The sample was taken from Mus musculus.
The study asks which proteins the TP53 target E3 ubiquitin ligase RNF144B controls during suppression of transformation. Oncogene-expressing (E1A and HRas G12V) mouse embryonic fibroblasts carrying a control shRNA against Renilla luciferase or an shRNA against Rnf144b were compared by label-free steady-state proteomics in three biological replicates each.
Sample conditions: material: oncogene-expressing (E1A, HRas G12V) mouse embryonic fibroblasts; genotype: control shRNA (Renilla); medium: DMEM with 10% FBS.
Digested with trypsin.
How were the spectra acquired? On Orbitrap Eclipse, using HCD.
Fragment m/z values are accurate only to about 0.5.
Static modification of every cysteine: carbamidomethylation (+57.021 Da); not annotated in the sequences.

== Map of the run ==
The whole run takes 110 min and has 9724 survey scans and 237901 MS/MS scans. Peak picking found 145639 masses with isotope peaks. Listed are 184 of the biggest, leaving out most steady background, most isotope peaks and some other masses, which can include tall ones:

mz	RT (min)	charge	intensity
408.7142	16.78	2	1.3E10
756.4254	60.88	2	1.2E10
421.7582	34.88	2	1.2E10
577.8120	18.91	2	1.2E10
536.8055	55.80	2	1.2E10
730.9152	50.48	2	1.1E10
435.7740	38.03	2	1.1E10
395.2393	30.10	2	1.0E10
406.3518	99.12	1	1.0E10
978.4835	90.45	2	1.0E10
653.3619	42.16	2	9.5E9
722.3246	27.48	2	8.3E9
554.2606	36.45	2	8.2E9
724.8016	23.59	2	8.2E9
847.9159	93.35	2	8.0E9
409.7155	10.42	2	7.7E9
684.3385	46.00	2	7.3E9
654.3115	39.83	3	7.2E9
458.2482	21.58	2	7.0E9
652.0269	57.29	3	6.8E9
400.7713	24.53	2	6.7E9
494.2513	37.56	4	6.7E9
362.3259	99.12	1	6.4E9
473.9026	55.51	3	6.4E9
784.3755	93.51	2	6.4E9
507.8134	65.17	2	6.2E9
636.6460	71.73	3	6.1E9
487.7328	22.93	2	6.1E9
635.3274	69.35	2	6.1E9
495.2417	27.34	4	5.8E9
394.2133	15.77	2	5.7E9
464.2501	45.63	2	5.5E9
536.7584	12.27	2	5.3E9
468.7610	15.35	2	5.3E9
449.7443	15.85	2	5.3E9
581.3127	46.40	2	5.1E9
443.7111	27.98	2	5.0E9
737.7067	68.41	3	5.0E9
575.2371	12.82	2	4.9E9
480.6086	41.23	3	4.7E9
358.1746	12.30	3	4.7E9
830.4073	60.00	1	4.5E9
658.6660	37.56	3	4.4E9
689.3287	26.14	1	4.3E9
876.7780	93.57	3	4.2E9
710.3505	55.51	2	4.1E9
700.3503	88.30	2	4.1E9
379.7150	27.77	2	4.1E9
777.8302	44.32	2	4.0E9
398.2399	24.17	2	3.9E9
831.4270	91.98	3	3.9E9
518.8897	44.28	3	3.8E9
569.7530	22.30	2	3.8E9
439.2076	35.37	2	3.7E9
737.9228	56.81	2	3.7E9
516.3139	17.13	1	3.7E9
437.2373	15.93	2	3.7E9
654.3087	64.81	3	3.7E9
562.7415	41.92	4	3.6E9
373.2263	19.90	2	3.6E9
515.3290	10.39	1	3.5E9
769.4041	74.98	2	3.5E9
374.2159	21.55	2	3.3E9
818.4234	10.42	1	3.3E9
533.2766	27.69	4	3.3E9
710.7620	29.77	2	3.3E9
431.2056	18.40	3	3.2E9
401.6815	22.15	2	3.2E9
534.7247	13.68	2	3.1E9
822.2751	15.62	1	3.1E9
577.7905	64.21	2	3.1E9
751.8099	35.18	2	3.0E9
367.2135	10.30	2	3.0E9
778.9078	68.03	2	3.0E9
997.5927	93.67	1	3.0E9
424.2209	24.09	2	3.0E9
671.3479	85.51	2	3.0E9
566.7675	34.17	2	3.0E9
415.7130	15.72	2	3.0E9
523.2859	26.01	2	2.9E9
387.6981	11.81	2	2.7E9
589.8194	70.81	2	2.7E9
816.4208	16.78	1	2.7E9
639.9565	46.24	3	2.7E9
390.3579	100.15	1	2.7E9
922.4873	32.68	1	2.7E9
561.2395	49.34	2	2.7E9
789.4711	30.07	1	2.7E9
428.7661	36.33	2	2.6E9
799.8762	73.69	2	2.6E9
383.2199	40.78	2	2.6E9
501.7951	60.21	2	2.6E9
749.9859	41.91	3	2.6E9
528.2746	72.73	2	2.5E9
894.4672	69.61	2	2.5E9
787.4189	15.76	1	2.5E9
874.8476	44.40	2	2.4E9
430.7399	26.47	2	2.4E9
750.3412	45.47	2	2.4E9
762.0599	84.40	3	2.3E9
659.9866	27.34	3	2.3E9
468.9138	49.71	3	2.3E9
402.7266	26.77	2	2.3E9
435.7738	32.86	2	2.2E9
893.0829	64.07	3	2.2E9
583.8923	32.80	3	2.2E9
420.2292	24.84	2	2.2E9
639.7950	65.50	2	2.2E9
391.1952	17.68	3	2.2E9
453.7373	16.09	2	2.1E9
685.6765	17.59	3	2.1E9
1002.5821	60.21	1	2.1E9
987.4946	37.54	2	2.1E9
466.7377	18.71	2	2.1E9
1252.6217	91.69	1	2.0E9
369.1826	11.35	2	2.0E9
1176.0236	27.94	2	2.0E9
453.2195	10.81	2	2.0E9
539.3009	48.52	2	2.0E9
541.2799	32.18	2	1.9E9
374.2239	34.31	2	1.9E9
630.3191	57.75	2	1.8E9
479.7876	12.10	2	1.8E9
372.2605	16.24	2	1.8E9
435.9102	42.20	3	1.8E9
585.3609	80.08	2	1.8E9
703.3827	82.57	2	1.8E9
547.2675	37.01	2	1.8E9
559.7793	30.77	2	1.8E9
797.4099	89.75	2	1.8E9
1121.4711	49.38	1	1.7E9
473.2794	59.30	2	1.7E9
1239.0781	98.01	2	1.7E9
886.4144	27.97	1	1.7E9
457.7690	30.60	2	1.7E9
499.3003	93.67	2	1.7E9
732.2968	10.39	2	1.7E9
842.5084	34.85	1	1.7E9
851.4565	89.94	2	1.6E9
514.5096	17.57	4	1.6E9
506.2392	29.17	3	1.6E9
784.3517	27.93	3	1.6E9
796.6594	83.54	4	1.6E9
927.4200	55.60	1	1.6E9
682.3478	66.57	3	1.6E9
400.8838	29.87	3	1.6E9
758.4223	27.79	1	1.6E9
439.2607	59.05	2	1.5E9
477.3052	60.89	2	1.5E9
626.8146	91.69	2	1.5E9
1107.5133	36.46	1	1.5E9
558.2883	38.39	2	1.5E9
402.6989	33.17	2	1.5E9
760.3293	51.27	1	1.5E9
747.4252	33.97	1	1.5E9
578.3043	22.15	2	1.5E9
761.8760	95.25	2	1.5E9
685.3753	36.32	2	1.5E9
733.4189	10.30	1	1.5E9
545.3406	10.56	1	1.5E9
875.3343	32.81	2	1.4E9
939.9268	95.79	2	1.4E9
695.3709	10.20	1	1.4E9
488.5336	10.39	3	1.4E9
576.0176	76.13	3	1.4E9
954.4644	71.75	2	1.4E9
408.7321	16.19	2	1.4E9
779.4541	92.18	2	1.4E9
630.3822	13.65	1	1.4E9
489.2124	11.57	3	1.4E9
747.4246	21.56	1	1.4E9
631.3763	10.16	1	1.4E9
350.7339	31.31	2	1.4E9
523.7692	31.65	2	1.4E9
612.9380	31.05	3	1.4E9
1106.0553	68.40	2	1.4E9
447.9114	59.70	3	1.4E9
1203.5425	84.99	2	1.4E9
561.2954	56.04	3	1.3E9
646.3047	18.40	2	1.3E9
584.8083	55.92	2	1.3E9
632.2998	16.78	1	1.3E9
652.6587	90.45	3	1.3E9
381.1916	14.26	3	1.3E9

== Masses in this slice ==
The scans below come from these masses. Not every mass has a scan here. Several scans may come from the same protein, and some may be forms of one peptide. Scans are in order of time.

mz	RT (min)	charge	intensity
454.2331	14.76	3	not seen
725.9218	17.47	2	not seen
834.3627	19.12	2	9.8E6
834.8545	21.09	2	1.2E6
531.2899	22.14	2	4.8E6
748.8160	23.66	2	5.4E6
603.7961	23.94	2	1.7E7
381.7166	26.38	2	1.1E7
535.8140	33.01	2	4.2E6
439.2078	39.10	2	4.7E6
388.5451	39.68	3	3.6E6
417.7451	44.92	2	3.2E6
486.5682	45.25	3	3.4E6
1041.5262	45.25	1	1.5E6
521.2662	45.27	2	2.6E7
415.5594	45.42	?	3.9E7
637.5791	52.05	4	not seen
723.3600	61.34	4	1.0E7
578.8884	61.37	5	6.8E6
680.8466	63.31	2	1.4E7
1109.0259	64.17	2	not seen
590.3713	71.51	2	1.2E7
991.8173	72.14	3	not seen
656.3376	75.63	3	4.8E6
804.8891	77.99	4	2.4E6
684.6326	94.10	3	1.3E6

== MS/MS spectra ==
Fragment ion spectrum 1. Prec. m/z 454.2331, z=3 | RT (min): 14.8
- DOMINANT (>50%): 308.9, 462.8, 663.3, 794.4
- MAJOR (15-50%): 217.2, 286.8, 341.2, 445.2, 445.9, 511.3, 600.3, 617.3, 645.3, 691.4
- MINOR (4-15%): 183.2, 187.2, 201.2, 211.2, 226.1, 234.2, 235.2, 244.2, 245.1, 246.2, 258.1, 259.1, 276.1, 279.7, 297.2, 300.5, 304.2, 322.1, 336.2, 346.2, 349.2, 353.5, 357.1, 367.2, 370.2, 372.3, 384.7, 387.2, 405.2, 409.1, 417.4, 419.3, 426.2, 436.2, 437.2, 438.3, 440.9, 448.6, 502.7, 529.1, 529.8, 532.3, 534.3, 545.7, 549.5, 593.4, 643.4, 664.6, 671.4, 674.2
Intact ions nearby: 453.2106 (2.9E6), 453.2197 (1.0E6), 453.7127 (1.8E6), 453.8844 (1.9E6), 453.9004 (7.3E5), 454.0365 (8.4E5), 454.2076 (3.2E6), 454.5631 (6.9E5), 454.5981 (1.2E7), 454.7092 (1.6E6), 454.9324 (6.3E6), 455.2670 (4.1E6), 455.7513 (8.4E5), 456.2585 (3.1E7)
Fragment ions: 226.1 is b2-H2O, 244.2 is b2, 304.2 is y2, 357.1 is b3, 409.1 is y7++, 417.4 is y3, 448.6 is parent-H2O+++, 600.3 is y5-NH3, 617.3 is y5
Rank 1: GWLSTQAAELER, probability 0.90

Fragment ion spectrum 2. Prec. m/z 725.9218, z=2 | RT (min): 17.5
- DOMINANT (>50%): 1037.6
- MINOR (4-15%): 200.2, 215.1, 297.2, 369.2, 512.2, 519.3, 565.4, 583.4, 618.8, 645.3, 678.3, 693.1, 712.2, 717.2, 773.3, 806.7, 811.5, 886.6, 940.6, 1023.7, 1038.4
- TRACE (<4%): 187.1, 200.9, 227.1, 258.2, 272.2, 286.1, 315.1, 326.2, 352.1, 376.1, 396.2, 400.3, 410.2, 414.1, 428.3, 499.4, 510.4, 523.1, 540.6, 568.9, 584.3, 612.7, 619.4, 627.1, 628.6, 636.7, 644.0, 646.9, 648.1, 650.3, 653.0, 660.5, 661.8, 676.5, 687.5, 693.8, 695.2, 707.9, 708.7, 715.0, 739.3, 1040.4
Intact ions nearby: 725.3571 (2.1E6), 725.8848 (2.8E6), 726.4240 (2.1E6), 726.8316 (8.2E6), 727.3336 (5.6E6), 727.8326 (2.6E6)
Fragment ions: 297.2 is b4-H2O, 315.1 is b4, 376.1 is y3, 565.4 is b6, 645.3 is y6, 648.1 is y12++, 678.3 is b7, 717.2 is parent-H2O++, 806.7 is b8, 1023.7 is y9
Rank 1: GVGTLHLKPTATQK, probability 0.99

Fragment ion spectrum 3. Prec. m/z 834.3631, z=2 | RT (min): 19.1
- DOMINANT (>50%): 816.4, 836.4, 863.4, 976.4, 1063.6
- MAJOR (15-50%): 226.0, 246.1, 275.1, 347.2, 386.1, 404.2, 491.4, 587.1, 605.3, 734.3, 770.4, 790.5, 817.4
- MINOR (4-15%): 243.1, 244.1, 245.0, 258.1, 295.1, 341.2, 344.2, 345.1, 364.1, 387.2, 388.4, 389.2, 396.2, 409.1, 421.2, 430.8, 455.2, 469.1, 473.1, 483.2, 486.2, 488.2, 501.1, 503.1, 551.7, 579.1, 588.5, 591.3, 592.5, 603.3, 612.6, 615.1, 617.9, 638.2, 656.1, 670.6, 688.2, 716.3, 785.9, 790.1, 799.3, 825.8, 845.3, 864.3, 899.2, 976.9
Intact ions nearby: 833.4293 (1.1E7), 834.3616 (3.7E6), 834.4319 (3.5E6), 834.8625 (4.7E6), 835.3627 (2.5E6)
Fragment ions: 226.0 is b2-H2O, 244.1 is b2, 246.1 is y2, 347.2 is y3, 386.1 is b3-H2O, 404.2 is y4, 491.4 is y5, 501.1 is b4-NH3, 587.1 is b5-H2O, 605.3 is y6, 716.3 is y7-H2O, 734.3 is y7, 863.4 is y8, 864.3 is y8 isotope, 976.4 is y9, 1063.6 is y10
Rank 1: ENCNSSIEENSGTVK, probability 0.99

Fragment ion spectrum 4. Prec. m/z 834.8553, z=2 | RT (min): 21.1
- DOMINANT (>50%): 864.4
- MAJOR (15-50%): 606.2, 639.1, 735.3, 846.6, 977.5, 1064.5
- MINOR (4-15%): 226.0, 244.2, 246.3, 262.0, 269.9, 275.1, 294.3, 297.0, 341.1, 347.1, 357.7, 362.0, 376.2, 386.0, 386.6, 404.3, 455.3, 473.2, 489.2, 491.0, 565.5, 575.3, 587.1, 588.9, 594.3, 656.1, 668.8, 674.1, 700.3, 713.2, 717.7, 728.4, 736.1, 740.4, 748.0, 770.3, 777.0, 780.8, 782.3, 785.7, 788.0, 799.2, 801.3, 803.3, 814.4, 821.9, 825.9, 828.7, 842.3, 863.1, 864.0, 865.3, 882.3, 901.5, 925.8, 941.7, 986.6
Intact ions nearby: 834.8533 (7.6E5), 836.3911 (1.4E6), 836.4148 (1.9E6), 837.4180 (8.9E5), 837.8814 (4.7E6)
Relative to scan 3, this peptide measures about 0.98 Da heavier. Recurring here: that scan's b2, y2, y3, y4 and y5.
Fragment ions: 226.0 is b2-H2O, 244.2 is b2, 246.3 is y2, 347.1 is y3, 376.2 is a3, 386.0 is b3-H2O, 404.3 is y4, 473.2 is y5-H2O, 489.2 is y9++, 491.0 is y5, 587.1 is b5-H2O, 606.2 is y6, 674.1 is b6-H2O, 713.2 is y13++, 735.3 is y7, 770.3 is y14++, 825.9 is parent-H2O++, 864.4 is y8, 865.3 is y8 isotope, 977.5 is y9, 1064.5 is y10
Rank 1: ENCNSSIEEN[Deamidated]SGTVK, probability 0.98

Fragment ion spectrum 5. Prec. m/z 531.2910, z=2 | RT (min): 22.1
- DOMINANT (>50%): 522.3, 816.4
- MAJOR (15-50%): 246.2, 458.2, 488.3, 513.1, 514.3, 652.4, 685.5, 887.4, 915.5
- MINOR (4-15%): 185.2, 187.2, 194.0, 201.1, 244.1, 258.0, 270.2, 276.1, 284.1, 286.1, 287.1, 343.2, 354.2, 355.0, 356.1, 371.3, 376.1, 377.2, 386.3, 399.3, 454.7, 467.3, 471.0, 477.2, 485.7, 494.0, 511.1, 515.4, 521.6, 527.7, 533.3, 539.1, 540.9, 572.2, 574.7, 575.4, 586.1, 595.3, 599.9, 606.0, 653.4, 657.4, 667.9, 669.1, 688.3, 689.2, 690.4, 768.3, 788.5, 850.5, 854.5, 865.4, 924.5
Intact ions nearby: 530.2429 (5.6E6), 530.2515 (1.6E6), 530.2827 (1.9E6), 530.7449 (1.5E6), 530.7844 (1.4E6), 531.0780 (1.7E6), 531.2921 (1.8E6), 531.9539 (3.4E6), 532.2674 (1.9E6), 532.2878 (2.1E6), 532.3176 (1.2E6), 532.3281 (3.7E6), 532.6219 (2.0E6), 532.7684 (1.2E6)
Fragment ions: 244.1 is b2, 246.2 is y2, 343.2 is b3, 377.2 is y3, 458.2 is b4, 522.3 is parent-H2O++, 572.2 is b6, 685.5 is b7, 816.4 is b8, 887.4 is y9-H2O or a9, 915.5 is b9
Rank 1: RSVDGGLMVK, probability 0.85

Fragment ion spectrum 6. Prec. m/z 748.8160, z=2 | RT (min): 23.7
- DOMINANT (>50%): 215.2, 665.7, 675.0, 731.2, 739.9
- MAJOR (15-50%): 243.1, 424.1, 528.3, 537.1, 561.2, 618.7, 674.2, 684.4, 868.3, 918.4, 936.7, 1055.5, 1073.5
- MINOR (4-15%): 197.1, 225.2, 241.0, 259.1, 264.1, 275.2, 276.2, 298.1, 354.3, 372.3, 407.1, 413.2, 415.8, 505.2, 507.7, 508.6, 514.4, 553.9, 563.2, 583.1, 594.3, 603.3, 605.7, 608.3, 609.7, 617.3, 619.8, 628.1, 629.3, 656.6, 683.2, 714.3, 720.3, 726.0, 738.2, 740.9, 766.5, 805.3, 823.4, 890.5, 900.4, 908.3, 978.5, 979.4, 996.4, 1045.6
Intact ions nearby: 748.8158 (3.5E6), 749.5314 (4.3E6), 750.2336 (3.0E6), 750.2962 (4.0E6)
Fragment ions: 215.2 is a2, 225.2 is b2-H2O, 243.1 is b2, 264.1 is y2, 407.1 is y3-NH3, 424.1 is y3, 561.2 is y4, 563.2 is y9++, 629.3 is b5, 674.2 is y5, 684.4 is y11++, 714.3 is y6-NH3, 731.2 is y6, 739.9 is parent-H2O++, 766.5 is b6, 805.3 is b7-H2O, 823.4 is b7, 868.3 is y7, 908.3 is a8, 918.4 is b8-H2O, 979.4 is y8-NH3, 996.4 is y8, 1055.5 is b9-H2O, 1073.5 is b9
Rank 1: ELEEQHGIHCNM, probability 0.99

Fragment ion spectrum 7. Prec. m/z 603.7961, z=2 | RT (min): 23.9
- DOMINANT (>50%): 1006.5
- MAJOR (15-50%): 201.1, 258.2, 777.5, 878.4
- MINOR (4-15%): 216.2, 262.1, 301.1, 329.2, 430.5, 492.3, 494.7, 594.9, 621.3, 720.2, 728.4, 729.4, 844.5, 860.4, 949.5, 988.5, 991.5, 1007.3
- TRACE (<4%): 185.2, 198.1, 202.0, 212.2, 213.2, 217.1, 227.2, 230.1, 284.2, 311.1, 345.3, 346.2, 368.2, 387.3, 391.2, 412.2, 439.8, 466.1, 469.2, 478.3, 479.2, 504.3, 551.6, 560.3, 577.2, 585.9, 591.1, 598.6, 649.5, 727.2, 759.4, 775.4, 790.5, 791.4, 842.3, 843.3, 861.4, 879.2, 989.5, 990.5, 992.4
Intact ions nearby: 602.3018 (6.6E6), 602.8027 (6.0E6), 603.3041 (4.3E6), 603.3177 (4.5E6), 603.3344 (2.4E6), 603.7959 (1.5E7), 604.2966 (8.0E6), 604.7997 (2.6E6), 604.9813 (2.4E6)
Fragment ions: 201.1 is b2, 230.1 is a3, 258.2 is b3, 262.1 is y2, 301.1 is a4, 329.2 is b4, 391.2 is y3, 412.2 is b5-H2O, 439.8 is y8++, 469.2 is b6-H2O, 492.3 is y4, 494.7 is y10-H2O++, 560.3 is y11++, 594.9 is parent-H2O++, 621.3 is y5, 777.5 is y7, 860.4 is y8-H2O, 878.4 is y8, 949.5 is y9, 988.5 is y10-H2O, 1006.5 is y10, 1007.3 is y10 isotope
Rank 1: SLGATGVETEDK, probability 0.99

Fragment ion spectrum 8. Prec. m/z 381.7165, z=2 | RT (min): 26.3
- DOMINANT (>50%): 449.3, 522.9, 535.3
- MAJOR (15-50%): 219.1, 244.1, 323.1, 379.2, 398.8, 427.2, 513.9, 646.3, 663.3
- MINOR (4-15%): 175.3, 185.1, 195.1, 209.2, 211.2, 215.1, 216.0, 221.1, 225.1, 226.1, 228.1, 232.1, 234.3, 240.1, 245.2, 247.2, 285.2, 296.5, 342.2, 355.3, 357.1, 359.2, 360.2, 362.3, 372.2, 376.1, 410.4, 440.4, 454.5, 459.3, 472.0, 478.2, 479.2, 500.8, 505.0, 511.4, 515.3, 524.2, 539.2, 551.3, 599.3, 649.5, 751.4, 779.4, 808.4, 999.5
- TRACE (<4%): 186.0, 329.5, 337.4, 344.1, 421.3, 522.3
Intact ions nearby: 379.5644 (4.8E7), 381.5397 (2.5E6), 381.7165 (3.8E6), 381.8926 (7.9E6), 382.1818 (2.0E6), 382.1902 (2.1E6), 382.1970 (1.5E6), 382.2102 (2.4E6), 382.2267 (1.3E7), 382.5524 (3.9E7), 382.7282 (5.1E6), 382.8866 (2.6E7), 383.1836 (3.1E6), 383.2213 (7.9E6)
Fragment ions: 175.3 is y1, 211.2 is b2-NH3, 215.1 is y2-NH3, 228.1 is b2, 232.1 is y2, 285.2 is b3, 362.3 is y3-NH3, 379.2 is y3, 478.2 is y4, 535.3 is y5, 646.3 is y6-NH3, 663.3 is y6
Rank 1: VQGVFGR, probability 0.99

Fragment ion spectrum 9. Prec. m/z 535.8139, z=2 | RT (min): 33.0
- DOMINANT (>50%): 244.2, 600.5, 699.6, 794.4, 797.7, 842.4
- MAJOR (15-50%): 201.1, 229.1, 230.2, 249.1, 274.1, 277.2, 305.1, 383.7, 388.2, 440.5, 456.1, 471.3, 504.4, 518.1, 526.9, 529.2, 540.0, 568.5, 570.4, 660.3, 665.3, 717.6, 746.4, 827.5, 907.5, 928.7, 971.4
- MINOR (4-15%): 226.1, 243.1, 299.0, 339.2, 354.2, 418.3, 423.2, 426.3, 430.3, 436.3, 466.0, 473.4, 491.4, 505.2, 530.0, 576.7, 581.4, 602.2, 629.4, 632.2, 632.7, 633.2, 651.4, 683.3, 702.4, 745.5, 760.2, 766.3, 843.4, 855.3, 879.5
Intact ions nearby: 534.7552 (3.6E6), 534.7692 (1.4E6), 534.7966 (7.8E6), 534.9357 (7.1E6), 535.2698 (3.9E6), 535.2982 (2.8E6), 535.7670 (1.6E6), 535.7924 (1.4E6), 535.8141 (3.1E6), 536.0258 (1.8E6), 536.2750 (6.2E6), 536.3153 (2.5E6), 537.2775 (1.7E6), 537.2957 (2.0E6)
Fragment ions: 226.1 is b3-H2O, 244.2 is y2 or b3, 354.2 is b4-H2O, 430.3 is y4, 471.3 is b5, 526.9 is parent-H2O++, 600.5 is y6, 699.6 is y7, 827.5 is b9 or y8, 907.5 is b10-NH3, 928.7 is y9
Rank 1: AATQVAVSVPK, probability 0.99

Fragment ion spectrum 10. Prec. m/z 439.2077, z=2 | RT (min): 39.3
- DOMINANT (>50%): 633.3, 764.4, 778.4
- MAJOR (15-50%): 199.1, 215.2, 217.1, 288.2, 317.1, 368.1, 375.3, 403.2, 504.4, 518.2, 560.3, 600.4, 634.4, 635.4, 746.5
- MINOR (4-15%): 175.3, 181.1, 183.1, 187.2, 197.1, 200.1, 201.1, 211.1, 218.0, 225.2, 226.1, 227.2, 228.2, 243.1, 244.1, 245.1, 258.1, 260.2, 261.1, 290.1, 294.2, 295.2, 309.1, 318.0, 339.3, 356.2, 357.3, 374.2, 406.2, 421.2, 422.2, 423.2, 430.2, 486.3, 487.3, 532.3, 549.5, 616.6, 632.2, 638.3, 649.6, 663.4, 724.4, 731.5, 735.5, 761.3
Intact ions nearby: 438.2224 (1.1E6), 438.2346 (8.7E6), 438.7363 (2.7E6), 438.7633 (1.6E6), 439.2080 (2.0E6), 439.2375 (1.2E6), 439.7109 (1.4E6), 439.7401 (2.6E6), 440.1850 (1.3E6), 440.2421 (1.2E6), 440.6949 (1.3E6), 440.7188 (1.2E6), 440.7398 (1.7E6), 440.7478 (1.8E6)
Fragment ions: 217.1 is a2, 243.1 is y2-H2O, 245.1 is b2, 261.1 is y2, 356.2 is b3-H2O, 374.2 is b3, 375.3 is y4, 504.4 is y5, 560.3 is b5, 633.3 is y6, 634.4 is y6 isotope, 731.5 is b7, 746.5 is y7
Rank 1: MIEEGGNK, probability 0.99

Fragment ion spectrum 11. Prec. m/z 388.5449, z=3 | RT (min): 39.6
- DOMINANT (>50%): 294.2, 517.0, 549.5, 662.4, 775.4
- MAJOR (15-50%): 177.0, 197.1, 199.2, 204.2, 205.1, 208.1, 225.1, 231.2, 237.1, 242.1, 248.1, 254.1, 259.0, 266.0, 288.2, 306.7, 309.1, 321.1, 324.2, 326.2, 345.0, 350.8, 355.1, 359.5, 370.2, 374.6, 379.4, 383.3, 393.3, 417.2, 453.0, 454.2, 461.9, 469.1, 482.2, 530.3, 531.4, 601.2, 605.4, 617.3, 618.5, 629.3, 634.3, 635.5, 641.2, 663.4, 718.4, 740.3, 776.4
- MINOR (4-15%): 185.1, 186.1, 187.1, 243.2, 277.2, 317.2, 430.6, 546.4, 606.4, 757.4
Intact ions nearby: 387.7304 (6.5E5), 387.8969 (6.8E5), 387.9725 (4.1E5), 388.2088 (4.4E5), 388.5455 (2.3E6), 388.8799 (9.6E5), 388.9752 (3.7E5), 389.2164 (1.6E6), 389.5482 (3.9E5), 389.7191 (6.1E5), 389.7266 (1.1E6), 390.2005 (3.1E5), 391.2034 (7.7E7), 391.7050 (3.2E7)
Fragment ions: 225.1 is b2-NH3, 242.1 is b2, 277.2 is y2-NH3, 294.2 is y2, 393.3 is y3, 461.9 is y8++, 530.3 is y4, 617.3 is y5, 634.3 is b6, 718.4 is y6, 775.4 is y7, 776.4 is y7 isotope
Rank 1: LQFGTSHVFK, probability 0.99

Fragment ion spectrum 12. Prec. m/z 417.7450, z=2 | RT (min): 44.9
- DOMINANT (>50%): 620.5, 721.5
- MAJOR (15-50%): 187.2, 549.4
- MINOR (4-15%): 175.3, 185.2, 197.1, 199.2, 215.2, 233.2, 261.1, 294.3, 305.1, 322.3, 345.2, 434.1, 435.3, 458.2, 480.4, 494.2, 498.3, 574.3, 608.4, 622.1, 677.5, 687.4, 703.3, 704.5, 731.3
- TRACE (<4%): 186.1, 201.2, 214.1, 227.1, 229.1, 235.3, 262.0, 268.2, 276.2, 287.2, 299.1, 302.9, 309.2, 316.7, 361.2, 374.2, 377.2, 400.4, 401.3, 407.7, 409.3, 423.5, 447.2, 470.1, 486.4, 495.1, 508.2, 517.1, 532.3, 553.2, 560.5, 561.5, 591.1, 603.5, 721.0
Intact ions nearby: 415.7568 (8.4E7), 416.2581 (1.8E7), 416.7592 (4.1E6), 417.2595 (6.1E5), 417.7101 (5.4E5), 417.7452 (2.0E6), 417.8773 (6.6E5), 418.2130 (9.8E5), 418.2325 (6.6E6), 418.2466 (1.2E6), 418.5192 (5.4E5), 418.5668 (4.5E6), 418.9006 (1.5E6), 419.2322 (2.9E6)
Fragment ions: 187.2 is a2, 197.1 is b2-H2O, 215.2 is b2, 268.2 is b3-H2O, 322.3 is y2, 400.4 is b4, 435.3 is y3, 549.4 is y4, 620.5 is y5, 704.5 is y6-NH3, 721.5 is y6
Rank 1: ITANLFR, probability 0.95

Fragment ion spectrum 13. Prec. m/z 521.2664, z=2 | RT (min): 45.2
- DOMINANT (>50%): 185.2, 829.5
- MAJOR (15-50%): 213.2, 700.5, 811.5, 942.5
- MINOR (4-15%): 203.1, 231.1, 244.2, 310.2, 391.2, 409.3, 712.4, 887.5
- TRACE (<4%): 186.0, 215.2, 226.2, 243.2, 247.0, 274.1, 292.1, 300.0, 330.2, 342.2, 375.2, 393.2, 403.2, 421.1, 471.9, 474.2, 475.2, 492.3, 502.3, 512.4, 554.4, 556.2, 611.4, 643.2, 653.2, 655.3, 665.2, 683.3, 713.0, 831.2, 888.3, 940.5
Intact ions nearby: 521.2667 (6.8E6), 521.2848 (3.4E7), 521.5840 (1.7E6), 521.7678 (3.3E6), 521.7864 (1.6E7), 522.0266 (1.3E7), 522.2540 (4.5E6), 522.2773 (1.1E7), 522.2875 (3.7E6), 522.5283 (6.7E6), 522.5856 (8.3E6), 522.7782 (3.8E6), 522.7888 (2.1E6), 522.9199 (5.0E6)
Fragment ions: 203.1 is a2, 213.2 is b2-H2O, 231.1 is b2, 244.2 is y2, 391.2 is y3, 403.2 is a4, 611.4 is y5, 712.4 is y6, 811.5 is y7
Rank 1: TEVTGYFPK, probability 0.98

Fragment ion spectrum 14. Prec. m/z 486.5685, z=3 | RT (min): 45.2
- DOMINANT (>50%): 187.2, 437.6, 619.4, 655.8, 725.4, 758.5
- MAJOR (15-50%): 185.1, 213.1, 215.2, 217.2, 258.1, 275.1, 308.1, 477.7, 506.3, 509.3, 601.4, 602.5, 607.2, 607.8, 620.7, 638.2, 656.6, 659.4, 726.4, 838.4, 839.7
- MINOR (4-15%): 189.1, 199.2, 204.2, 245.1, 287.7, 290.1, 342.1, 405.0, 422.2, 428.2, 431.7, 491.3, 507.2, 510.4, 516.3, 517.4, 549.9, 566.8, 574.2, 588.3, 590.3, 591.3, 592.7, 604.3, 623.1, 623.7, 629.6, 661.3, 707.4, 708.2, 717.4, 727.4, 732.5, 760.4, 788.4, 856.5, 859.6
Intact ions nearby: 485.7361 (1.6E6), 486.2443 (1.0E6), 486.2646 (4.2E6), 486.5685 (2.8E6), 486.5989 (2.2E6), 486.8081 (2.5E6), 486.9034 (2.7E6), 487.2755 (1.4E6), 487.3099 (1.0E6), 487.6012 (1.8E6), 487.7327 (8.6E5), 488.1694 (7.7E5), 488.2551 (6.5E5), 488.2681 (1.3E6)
Fragment ions: 204.2 is y2, 217.2 is a2, 245.1 is b2, 275.1 is y3, 437.6 is y12+++, 491.3 is y5, 549.9 is y10++, 590.3 is y6, 607.2 is y11++, 655.8 is y12++, 856.5 is y8
Rank 1: FPDELEHVESAGK, probability 0.99

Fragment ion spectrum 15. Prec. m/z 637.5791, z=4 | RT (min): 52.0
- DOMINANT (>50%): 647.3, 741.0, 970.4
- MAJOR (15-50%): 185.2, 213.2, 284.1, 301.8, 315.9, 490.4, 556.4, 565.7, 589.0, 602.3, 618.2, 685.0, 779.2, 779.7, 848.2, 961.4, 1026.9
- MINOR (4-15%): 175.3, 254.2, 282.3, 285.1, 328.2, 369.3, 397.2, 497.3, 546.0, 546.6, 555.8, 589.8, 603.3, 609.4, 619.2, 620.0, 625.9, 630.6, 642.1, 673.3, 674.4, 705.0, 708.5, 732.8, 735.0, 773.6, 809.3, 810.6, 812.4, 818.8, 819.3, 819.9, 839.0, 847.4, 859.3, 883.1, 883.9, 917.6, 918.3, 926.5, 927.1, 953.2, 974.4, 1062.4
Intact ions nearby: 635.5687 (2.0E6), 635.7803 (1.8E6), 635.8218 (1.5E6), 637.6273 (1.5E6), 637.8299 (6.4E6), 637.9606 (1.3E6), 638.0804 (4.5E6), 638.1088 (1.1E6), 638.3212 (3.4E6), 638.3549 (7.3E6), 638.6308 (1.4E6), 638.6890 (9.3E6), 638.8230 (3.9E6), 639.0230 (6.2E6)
Fragment ions: 175.3 is y1, 185.2 is a2, 213.2 is b2, 315.9 is y5++, 328.2 is b3, 397.2 is a4, 490.4 is y12+++, 565.7 is y15+++, 589.0 is y16+++, 609.4 is b6, 618.2 is y17+++, 647.3 is y18+++, 685.0 is b15-H2O++ or y19+++, 708.5 is y20+++, 741.0 is y21+++, 779.2 is y22+++, 818.8 is y14++, 847.4 is y15++, 883.1 is y16++, 926.5 is y17++, 970.4 is y18++, 1026.9 is y19++
Rank 1: IVDPAISSAGPAGSYRPYDEGLRR, probability 0.99

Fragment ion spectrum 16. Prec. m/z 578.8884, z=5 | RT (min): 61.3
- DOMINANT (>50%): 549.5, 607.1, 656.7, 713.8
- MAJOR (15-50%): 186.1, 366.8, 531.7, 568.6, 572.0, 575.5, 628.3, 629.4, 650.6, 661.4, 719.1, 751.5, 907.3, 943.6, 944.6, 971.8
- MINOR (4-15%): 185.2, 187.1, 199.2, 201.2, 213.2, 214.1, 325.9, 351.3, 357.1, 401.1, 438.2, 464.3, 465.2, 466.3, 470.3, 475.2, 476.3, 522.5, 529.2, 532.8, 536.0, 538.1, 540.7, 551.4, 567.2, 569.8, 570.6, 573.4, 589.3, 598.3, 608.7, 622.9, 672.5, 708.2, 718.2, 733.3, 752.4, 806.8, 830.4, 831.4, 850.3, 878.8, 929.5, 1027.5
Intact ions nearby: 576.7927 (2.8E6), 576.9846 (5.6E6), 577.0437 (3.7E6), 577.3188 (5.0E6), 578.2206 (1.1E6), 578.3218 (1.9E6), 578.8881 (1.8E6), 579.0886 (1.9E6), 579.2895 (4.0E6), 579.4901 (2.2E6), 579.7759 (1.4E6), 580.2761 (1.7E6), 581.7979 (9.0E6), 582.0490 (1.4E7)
Fragment ions: 186.1 is a2, 214.1 is b2, 325.9 is b5++, 351.3 is b3, 464.3 is b4, 470.3 is y4, 549.5 is y9++, 551.4 is y5-H2O, 568.6 is b10++, 575.5 is parent-H2O^5, 607.1 is y10++, 656.7 is y11++, 713.8 is y12++, 733.3 is b13++ or b6-H2O, 751.5 is b6, 752.4 is b6 isotope, 806.8 is y13++, 830.4 is b7-H2O, 850.3 is y14++, 878.8 is y15++, 907.3 is y16++, 971.8 is y17++
Rank 1: NVHLWTPTEGGSWNVDQRPFVGHTR, probability 0.99

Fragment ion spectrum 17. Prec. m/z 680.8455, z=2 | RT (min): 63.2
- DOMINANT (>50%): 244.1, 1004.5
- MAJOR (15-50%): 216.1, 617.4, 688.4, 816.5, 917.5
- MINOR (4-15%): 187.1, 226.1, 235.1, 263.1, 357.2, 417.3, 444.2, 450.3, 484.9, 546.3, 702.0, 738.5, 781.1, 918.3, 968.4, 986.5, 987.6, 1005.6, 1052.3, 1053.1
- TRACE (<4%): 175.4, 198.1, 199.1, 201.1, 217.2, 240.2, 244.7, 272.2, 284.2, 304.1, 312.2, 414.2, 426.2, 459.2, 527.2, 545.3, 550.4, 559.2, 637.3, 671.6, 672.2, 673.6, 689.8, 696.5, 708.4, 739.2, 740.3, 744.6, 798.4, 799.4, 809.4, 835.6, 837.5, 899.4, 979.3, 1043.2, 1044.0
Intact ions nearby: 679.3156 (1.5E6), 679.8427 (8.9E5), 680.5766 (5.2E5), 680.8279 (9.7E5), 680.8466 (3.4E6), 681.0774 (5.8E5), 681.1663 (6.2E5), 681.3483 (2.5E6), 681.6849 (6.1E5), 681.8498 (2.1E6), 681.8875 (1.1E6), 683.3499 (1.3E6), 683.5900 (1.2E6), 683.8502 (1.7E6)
The same neutral mass as scan 1, at another charge, but 48 min later. Shared peaks include that scan's b2, b3, y2, y3 and y5.
Fragment ions: 216.1 is a2, 226.1 is b2-H2O, 244.1 is b2, 304.1 is y2, 357.2 is b3, 417.3 is y3, 426.2 is b4-H2O, 444.2 is b4, 527.2 is b5-H2O, 545.3 is b5, 546.3 is y4, 617.4 is y5, 688.4 is y6, 799.4 is y7-NH3, 816.5 is y7, 917.5 is y8, 918.3 is y8 isotope, 986.5 is y9-H2O, 987.6 is y9-H2O isotope, 1004.5 is y9, 1005.6 is y9 isotope
Rank 1: GWLSTQAAELER, probability 0.99

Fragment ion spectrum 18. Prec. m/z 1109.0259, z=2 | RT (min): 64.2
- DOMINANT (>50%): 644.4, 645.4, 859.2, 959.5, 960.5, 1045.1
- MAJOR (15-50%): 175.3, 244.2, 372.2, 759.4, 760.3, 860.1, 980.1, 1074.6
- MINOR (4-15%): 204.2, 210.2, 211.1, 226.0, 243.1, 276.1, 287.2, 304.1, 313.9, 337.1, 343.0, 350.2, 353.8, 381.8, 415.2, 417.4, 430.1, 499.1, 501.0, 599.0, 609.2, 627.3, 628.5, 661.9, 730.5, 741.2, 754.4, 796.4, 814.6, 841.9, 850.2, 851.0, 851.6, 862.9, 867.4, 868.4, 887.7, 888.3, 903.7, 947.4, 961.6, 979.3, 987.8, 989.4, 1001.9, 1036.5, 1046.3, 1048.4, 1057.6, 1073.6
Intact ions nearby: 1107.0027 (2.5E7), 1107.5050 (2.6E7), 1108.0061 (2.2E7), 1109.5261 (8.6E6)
Fragment ions: 175.3 is y1, 226.0 is b2-H2O, 244.2 is b2, 287.2 is y2-NH3, 304.1 is y2, 372.2 is b3, 417.4 is y3, 627.3 is y5-NH3, 644.4 is y5, 759.4 is y6, 851.6 is b14++, 859.2 is y14++, 867.4 is b7, 888.3 is y7, 959.5 is y8, 987.8 is y16++, 1074.6 is y9
Rank 1: ENQEPLRFEDAEDQVLER, probability 0.99

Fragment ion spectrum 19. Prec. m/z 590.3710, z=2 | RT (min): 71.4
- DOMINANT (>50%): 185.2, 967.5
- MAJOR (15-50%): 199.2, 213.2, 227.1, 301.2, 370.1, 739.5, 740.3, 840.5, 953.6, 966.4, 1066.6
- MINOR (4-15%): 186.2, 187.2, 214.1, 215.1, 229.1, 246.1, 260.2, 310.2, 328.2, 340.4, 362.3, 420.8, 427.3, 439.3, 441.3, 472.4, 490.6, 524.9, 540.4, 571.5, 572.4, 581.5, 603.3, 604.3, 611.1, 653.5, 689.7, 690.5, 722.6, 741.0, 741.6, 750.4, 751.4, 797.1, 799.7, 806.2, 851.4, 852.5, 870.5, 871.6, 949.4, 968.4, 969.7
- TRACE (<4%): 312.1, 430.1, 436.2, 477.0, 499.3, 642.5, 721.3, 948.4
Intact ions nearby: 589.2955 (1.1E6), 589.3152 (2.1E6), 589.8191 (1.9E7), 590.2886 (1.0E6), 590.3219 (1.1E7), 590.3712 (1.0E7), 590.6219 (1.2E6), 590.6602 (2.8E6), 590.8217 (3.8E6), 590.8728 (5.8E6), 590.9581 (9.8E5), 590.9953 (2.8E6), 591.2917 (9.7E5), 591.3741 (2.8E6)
Fragment ions: 199.2 is a2, 227.1 is b2, 301.2 is y3, 340.4 is b3, 370.1 is y7++, 420.8 is y8++, 430.1 is y4, 441.3 is b4, 581.5 is parent-H2O++, 642.5 is y6, 739.5 is y7, 740.3 is y7 isotope, 750.4 is b7, 840.5 is y8, 953.6 is y9, 1066.6 is y10
Rank 1: LLITPVLEPGK, probability 0.99

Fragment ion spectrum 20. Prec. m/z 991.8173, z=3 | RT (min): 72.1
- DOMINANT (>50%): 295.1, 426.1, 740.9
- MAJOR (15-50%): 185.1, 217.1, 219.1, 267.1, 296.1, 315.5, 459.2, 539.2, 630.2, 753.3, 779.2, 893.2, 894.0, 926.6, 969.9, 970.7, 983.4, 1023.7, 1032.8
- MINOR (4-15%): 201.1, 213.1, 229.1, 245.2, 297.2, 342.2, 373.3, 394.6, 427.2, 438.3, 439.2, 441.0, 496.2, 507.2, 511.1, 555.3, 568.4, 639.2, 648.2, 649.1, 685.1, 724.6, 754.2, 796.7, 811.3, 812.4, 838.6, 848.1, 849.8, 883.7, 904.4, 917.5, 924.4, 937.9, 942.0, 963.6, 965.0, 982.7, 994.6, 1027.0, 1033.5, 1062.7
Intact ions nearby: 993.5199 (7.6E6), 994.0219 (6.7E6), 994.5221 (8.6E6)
Fragment ions: 267.1 is a2, 295.1 is b2, 373.3 is y6++, 426.1 is b3, 539.2 is b4, 630.2 is y5, 740.9 is y21+++, 753.3 is b6, 754.2 is b6 isotope, 926.6 is y17++, 969.9 is y18++
Rank 1: YMMIVDPAISSAGPAGSYRPYDEGLRR at M+1, probability 0.85

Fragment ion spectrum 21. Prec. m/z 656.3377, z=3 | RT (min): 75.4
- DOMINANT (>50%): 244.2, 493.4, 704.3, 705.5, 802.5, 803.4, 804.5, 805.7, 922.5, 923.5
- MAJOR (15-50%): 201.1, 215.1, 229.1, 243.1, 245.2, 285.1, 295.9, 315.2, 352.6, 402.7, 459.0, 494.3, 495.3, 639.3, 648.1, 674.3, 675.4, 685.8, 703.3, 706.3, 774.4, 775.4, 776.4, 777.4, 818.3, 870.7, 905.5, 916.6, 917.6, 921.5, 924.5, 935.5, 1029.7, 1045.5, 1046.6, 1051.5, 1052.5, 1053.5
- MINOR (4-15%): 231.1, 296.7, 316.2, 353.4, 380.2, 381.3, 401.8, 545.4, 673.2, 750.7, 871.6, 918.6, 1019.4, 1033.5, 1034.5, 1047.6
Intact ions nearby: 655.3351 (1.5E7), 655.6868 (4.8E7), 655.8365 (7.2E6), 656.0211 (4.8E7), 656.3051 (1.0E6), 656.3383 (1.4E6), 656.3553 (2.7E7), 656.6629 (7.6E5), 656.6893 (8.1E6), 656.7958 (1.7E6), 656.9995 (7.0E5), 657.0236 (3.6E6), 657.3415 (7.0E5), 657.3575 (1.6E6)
Fragment ions: 402.7 is b7++, 775.4 is y7, 922.5 is y8, 1045.5 is b9
Rank 1: MLQSGMRLQFGTSHVFK, probability 0.98

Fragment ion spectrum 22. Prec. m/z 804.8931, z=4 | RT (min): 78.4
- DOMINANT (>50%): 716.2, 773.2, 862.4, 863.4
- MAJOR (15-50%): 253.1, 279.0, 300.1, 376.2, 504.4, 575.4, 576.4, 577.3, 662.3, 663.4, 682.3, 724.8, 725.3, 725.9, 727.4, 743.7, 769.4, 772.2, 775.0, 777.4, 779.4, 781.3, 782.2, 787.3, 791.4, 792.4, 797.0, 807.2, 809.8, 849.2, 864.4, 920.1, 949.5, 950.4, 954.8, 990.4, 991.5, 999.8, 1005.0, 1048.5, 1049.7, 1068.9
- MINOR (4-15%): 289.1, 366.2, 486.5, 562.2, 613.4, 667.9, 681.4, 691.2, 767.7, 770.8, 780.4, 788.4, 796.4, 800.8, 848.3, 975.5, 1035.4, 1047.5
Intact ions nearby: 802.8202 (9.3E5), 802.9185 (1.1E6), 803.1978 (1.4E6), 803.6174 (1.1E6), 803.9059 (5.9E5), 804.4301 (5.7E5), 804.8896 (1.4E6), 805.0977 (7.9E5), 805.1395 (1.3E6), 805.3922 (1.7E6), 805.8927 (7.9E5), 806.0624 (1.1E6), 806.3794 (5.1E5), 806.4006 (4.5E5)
Fragment ions: 253.1 is b2, 289.1 is y2, 366.2 is b3, 376.2 is y3, 504.4 is y4, 576.4 is b10++, 662.3 is y6, 663.4 is y6 isotope, 781.3 is b14++, 791.4 is y7, 862.4 is y8, 863.4 is b15++, 990.4 is y9, 991.5 is y9 isotope, 999.8 is b17++
Rank 1: DHLGDNRTELPLSLYLCAGTQAESAQSNR, probability 0.99

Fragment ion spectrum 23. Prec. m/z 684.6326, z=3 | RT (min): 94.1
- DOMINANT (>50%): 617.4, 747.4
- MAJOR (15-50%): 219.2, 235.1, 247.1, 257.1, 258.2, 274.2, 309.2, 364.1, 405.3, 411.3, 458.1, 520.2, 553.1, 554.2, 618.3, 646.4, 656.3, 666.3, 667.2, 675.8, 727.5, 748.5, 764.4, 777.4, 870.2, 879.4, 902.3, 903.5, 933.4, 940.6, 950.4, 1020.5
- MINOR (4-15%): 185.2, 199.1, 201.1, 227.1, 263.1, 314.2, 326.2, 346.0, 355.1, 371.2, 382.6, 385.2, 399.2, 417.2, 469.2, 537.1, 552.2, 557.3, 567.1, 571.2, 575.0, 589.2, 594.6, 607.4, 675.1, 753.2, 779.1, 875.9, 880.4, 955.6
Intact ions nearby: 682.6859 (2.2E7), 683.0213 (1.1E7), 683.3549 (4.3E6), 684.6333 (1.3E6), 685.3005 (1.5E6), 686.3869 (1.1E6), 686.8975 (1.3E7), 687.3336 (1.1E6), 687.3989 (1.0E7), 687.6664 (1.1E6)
Fragment ions: 235.1 is a2, 263.1 is b2, 274.2 is y2, 309.2 is y5++, 364.1 is b3, 405.3 is y3, 469.2 is b8-H2O++, 520.2 is y4, 617.4 is y5, 618.3 is y5 isotope, 747.4 is y6-NH3, 748.5 is y6-NH3 isotope, 764.4 is y6, 879.4 is y7, 880.4 is y7 isotope, 933.4 is y8-NH3, 950.4 is y8
Rank 1: DFTFNQDSFADFPDMVR, probability 0.99

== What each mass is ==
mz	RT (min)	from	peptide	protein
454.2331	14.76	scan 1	GWLSTQAAELER	Nes
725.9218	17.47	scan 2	GVGTLHLKPTATQK	Nup50
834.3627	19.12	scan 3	ENCNSSIEENSGTVK	Nes
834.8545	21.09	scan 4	ENCNSSIEEN[Deamidated]SGTVK	Nes
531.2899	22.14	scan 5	RSVDGGLMVK	Afdn
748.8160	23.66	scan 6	ELEEQHGIHCNM	Taldo1
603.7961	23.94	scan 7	SLGATGVETEDK	Nes
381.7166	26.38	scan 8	VQGVFGR	Utp6
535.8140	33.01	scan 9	AATQVAVSVPK	Eif4g1
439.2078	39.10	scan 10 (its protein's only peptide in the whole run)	MIEEGGNK	Dtnb (rests on one peptide)
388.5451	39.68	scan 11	LQFGTSHVFK	Afdn
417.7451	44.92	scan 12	ITANLFR	Man2a1 (or a close relative)
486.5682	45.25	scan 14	FPDELEHVESAGK	Diaph2
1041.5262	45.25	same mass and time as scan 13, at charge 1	TEVTGYFPK	Gaa
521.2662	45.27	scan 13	TEVTGYFPK	Gaa
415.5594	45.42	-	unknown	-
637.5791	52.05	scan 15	IVDPAISSAGPAGSYRPYDEGLRR	Gaa
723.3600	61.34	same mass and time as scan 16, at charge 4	NVHLWTPTEGGSWNVDQRPFVGHTR	Grwd1
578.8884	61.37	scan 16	NVHLWTPTEGGSWNVDQRPFVGHTR	Grwd1
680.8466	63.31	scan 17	GWLSTQAAELER	Nes
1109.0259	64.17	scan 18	ENQEPLRFEDAEDQVLER	Nes
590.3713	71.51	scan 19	LLITPVLEPGK	Gaa
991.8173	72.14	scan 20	YMMIVDPAISSAGPAGSYRPYDEGLRR at M+1	Gaa
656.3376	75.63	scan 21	MLQSGMRLQFGTSHVFK	Afdn
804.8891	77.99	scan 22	DHLGDNRTELPLSLYLCAGTQAESAQSNR	Grwd1
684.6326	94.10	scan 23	DFTFNQDSFADFPDMVR	Gaa

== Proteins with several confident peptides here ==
- Scans 1, 3, 4, 7, 17 and 18: 4 peptides of Nestin (Nes, Q6P5H2). These scans cover residues 124-135, 560-574, 746-763 and 1246-1257 of its 1864 residues.
- Scans 5, 11 and 21: 3 peptides of Afadin (Afdn, Q9QZQ1). These scans cover residues 482-498 and 511-520 of its 1820 residues.
- Scans 13, 15, 19, 20 and 23: 5 peptides of Lysosomal alpha-glucosidase (Gaa, P70699). These scans cover residues 413-429, 438-464 and 750-769 of its 953 residues.
- Scans 16 and 22: 2 peptides of Glutamate-rich WD repeat-containing protein 1 (Grwd1, Q810D6). These scans cover residues 74-102 and 238-262 of its 446 residues.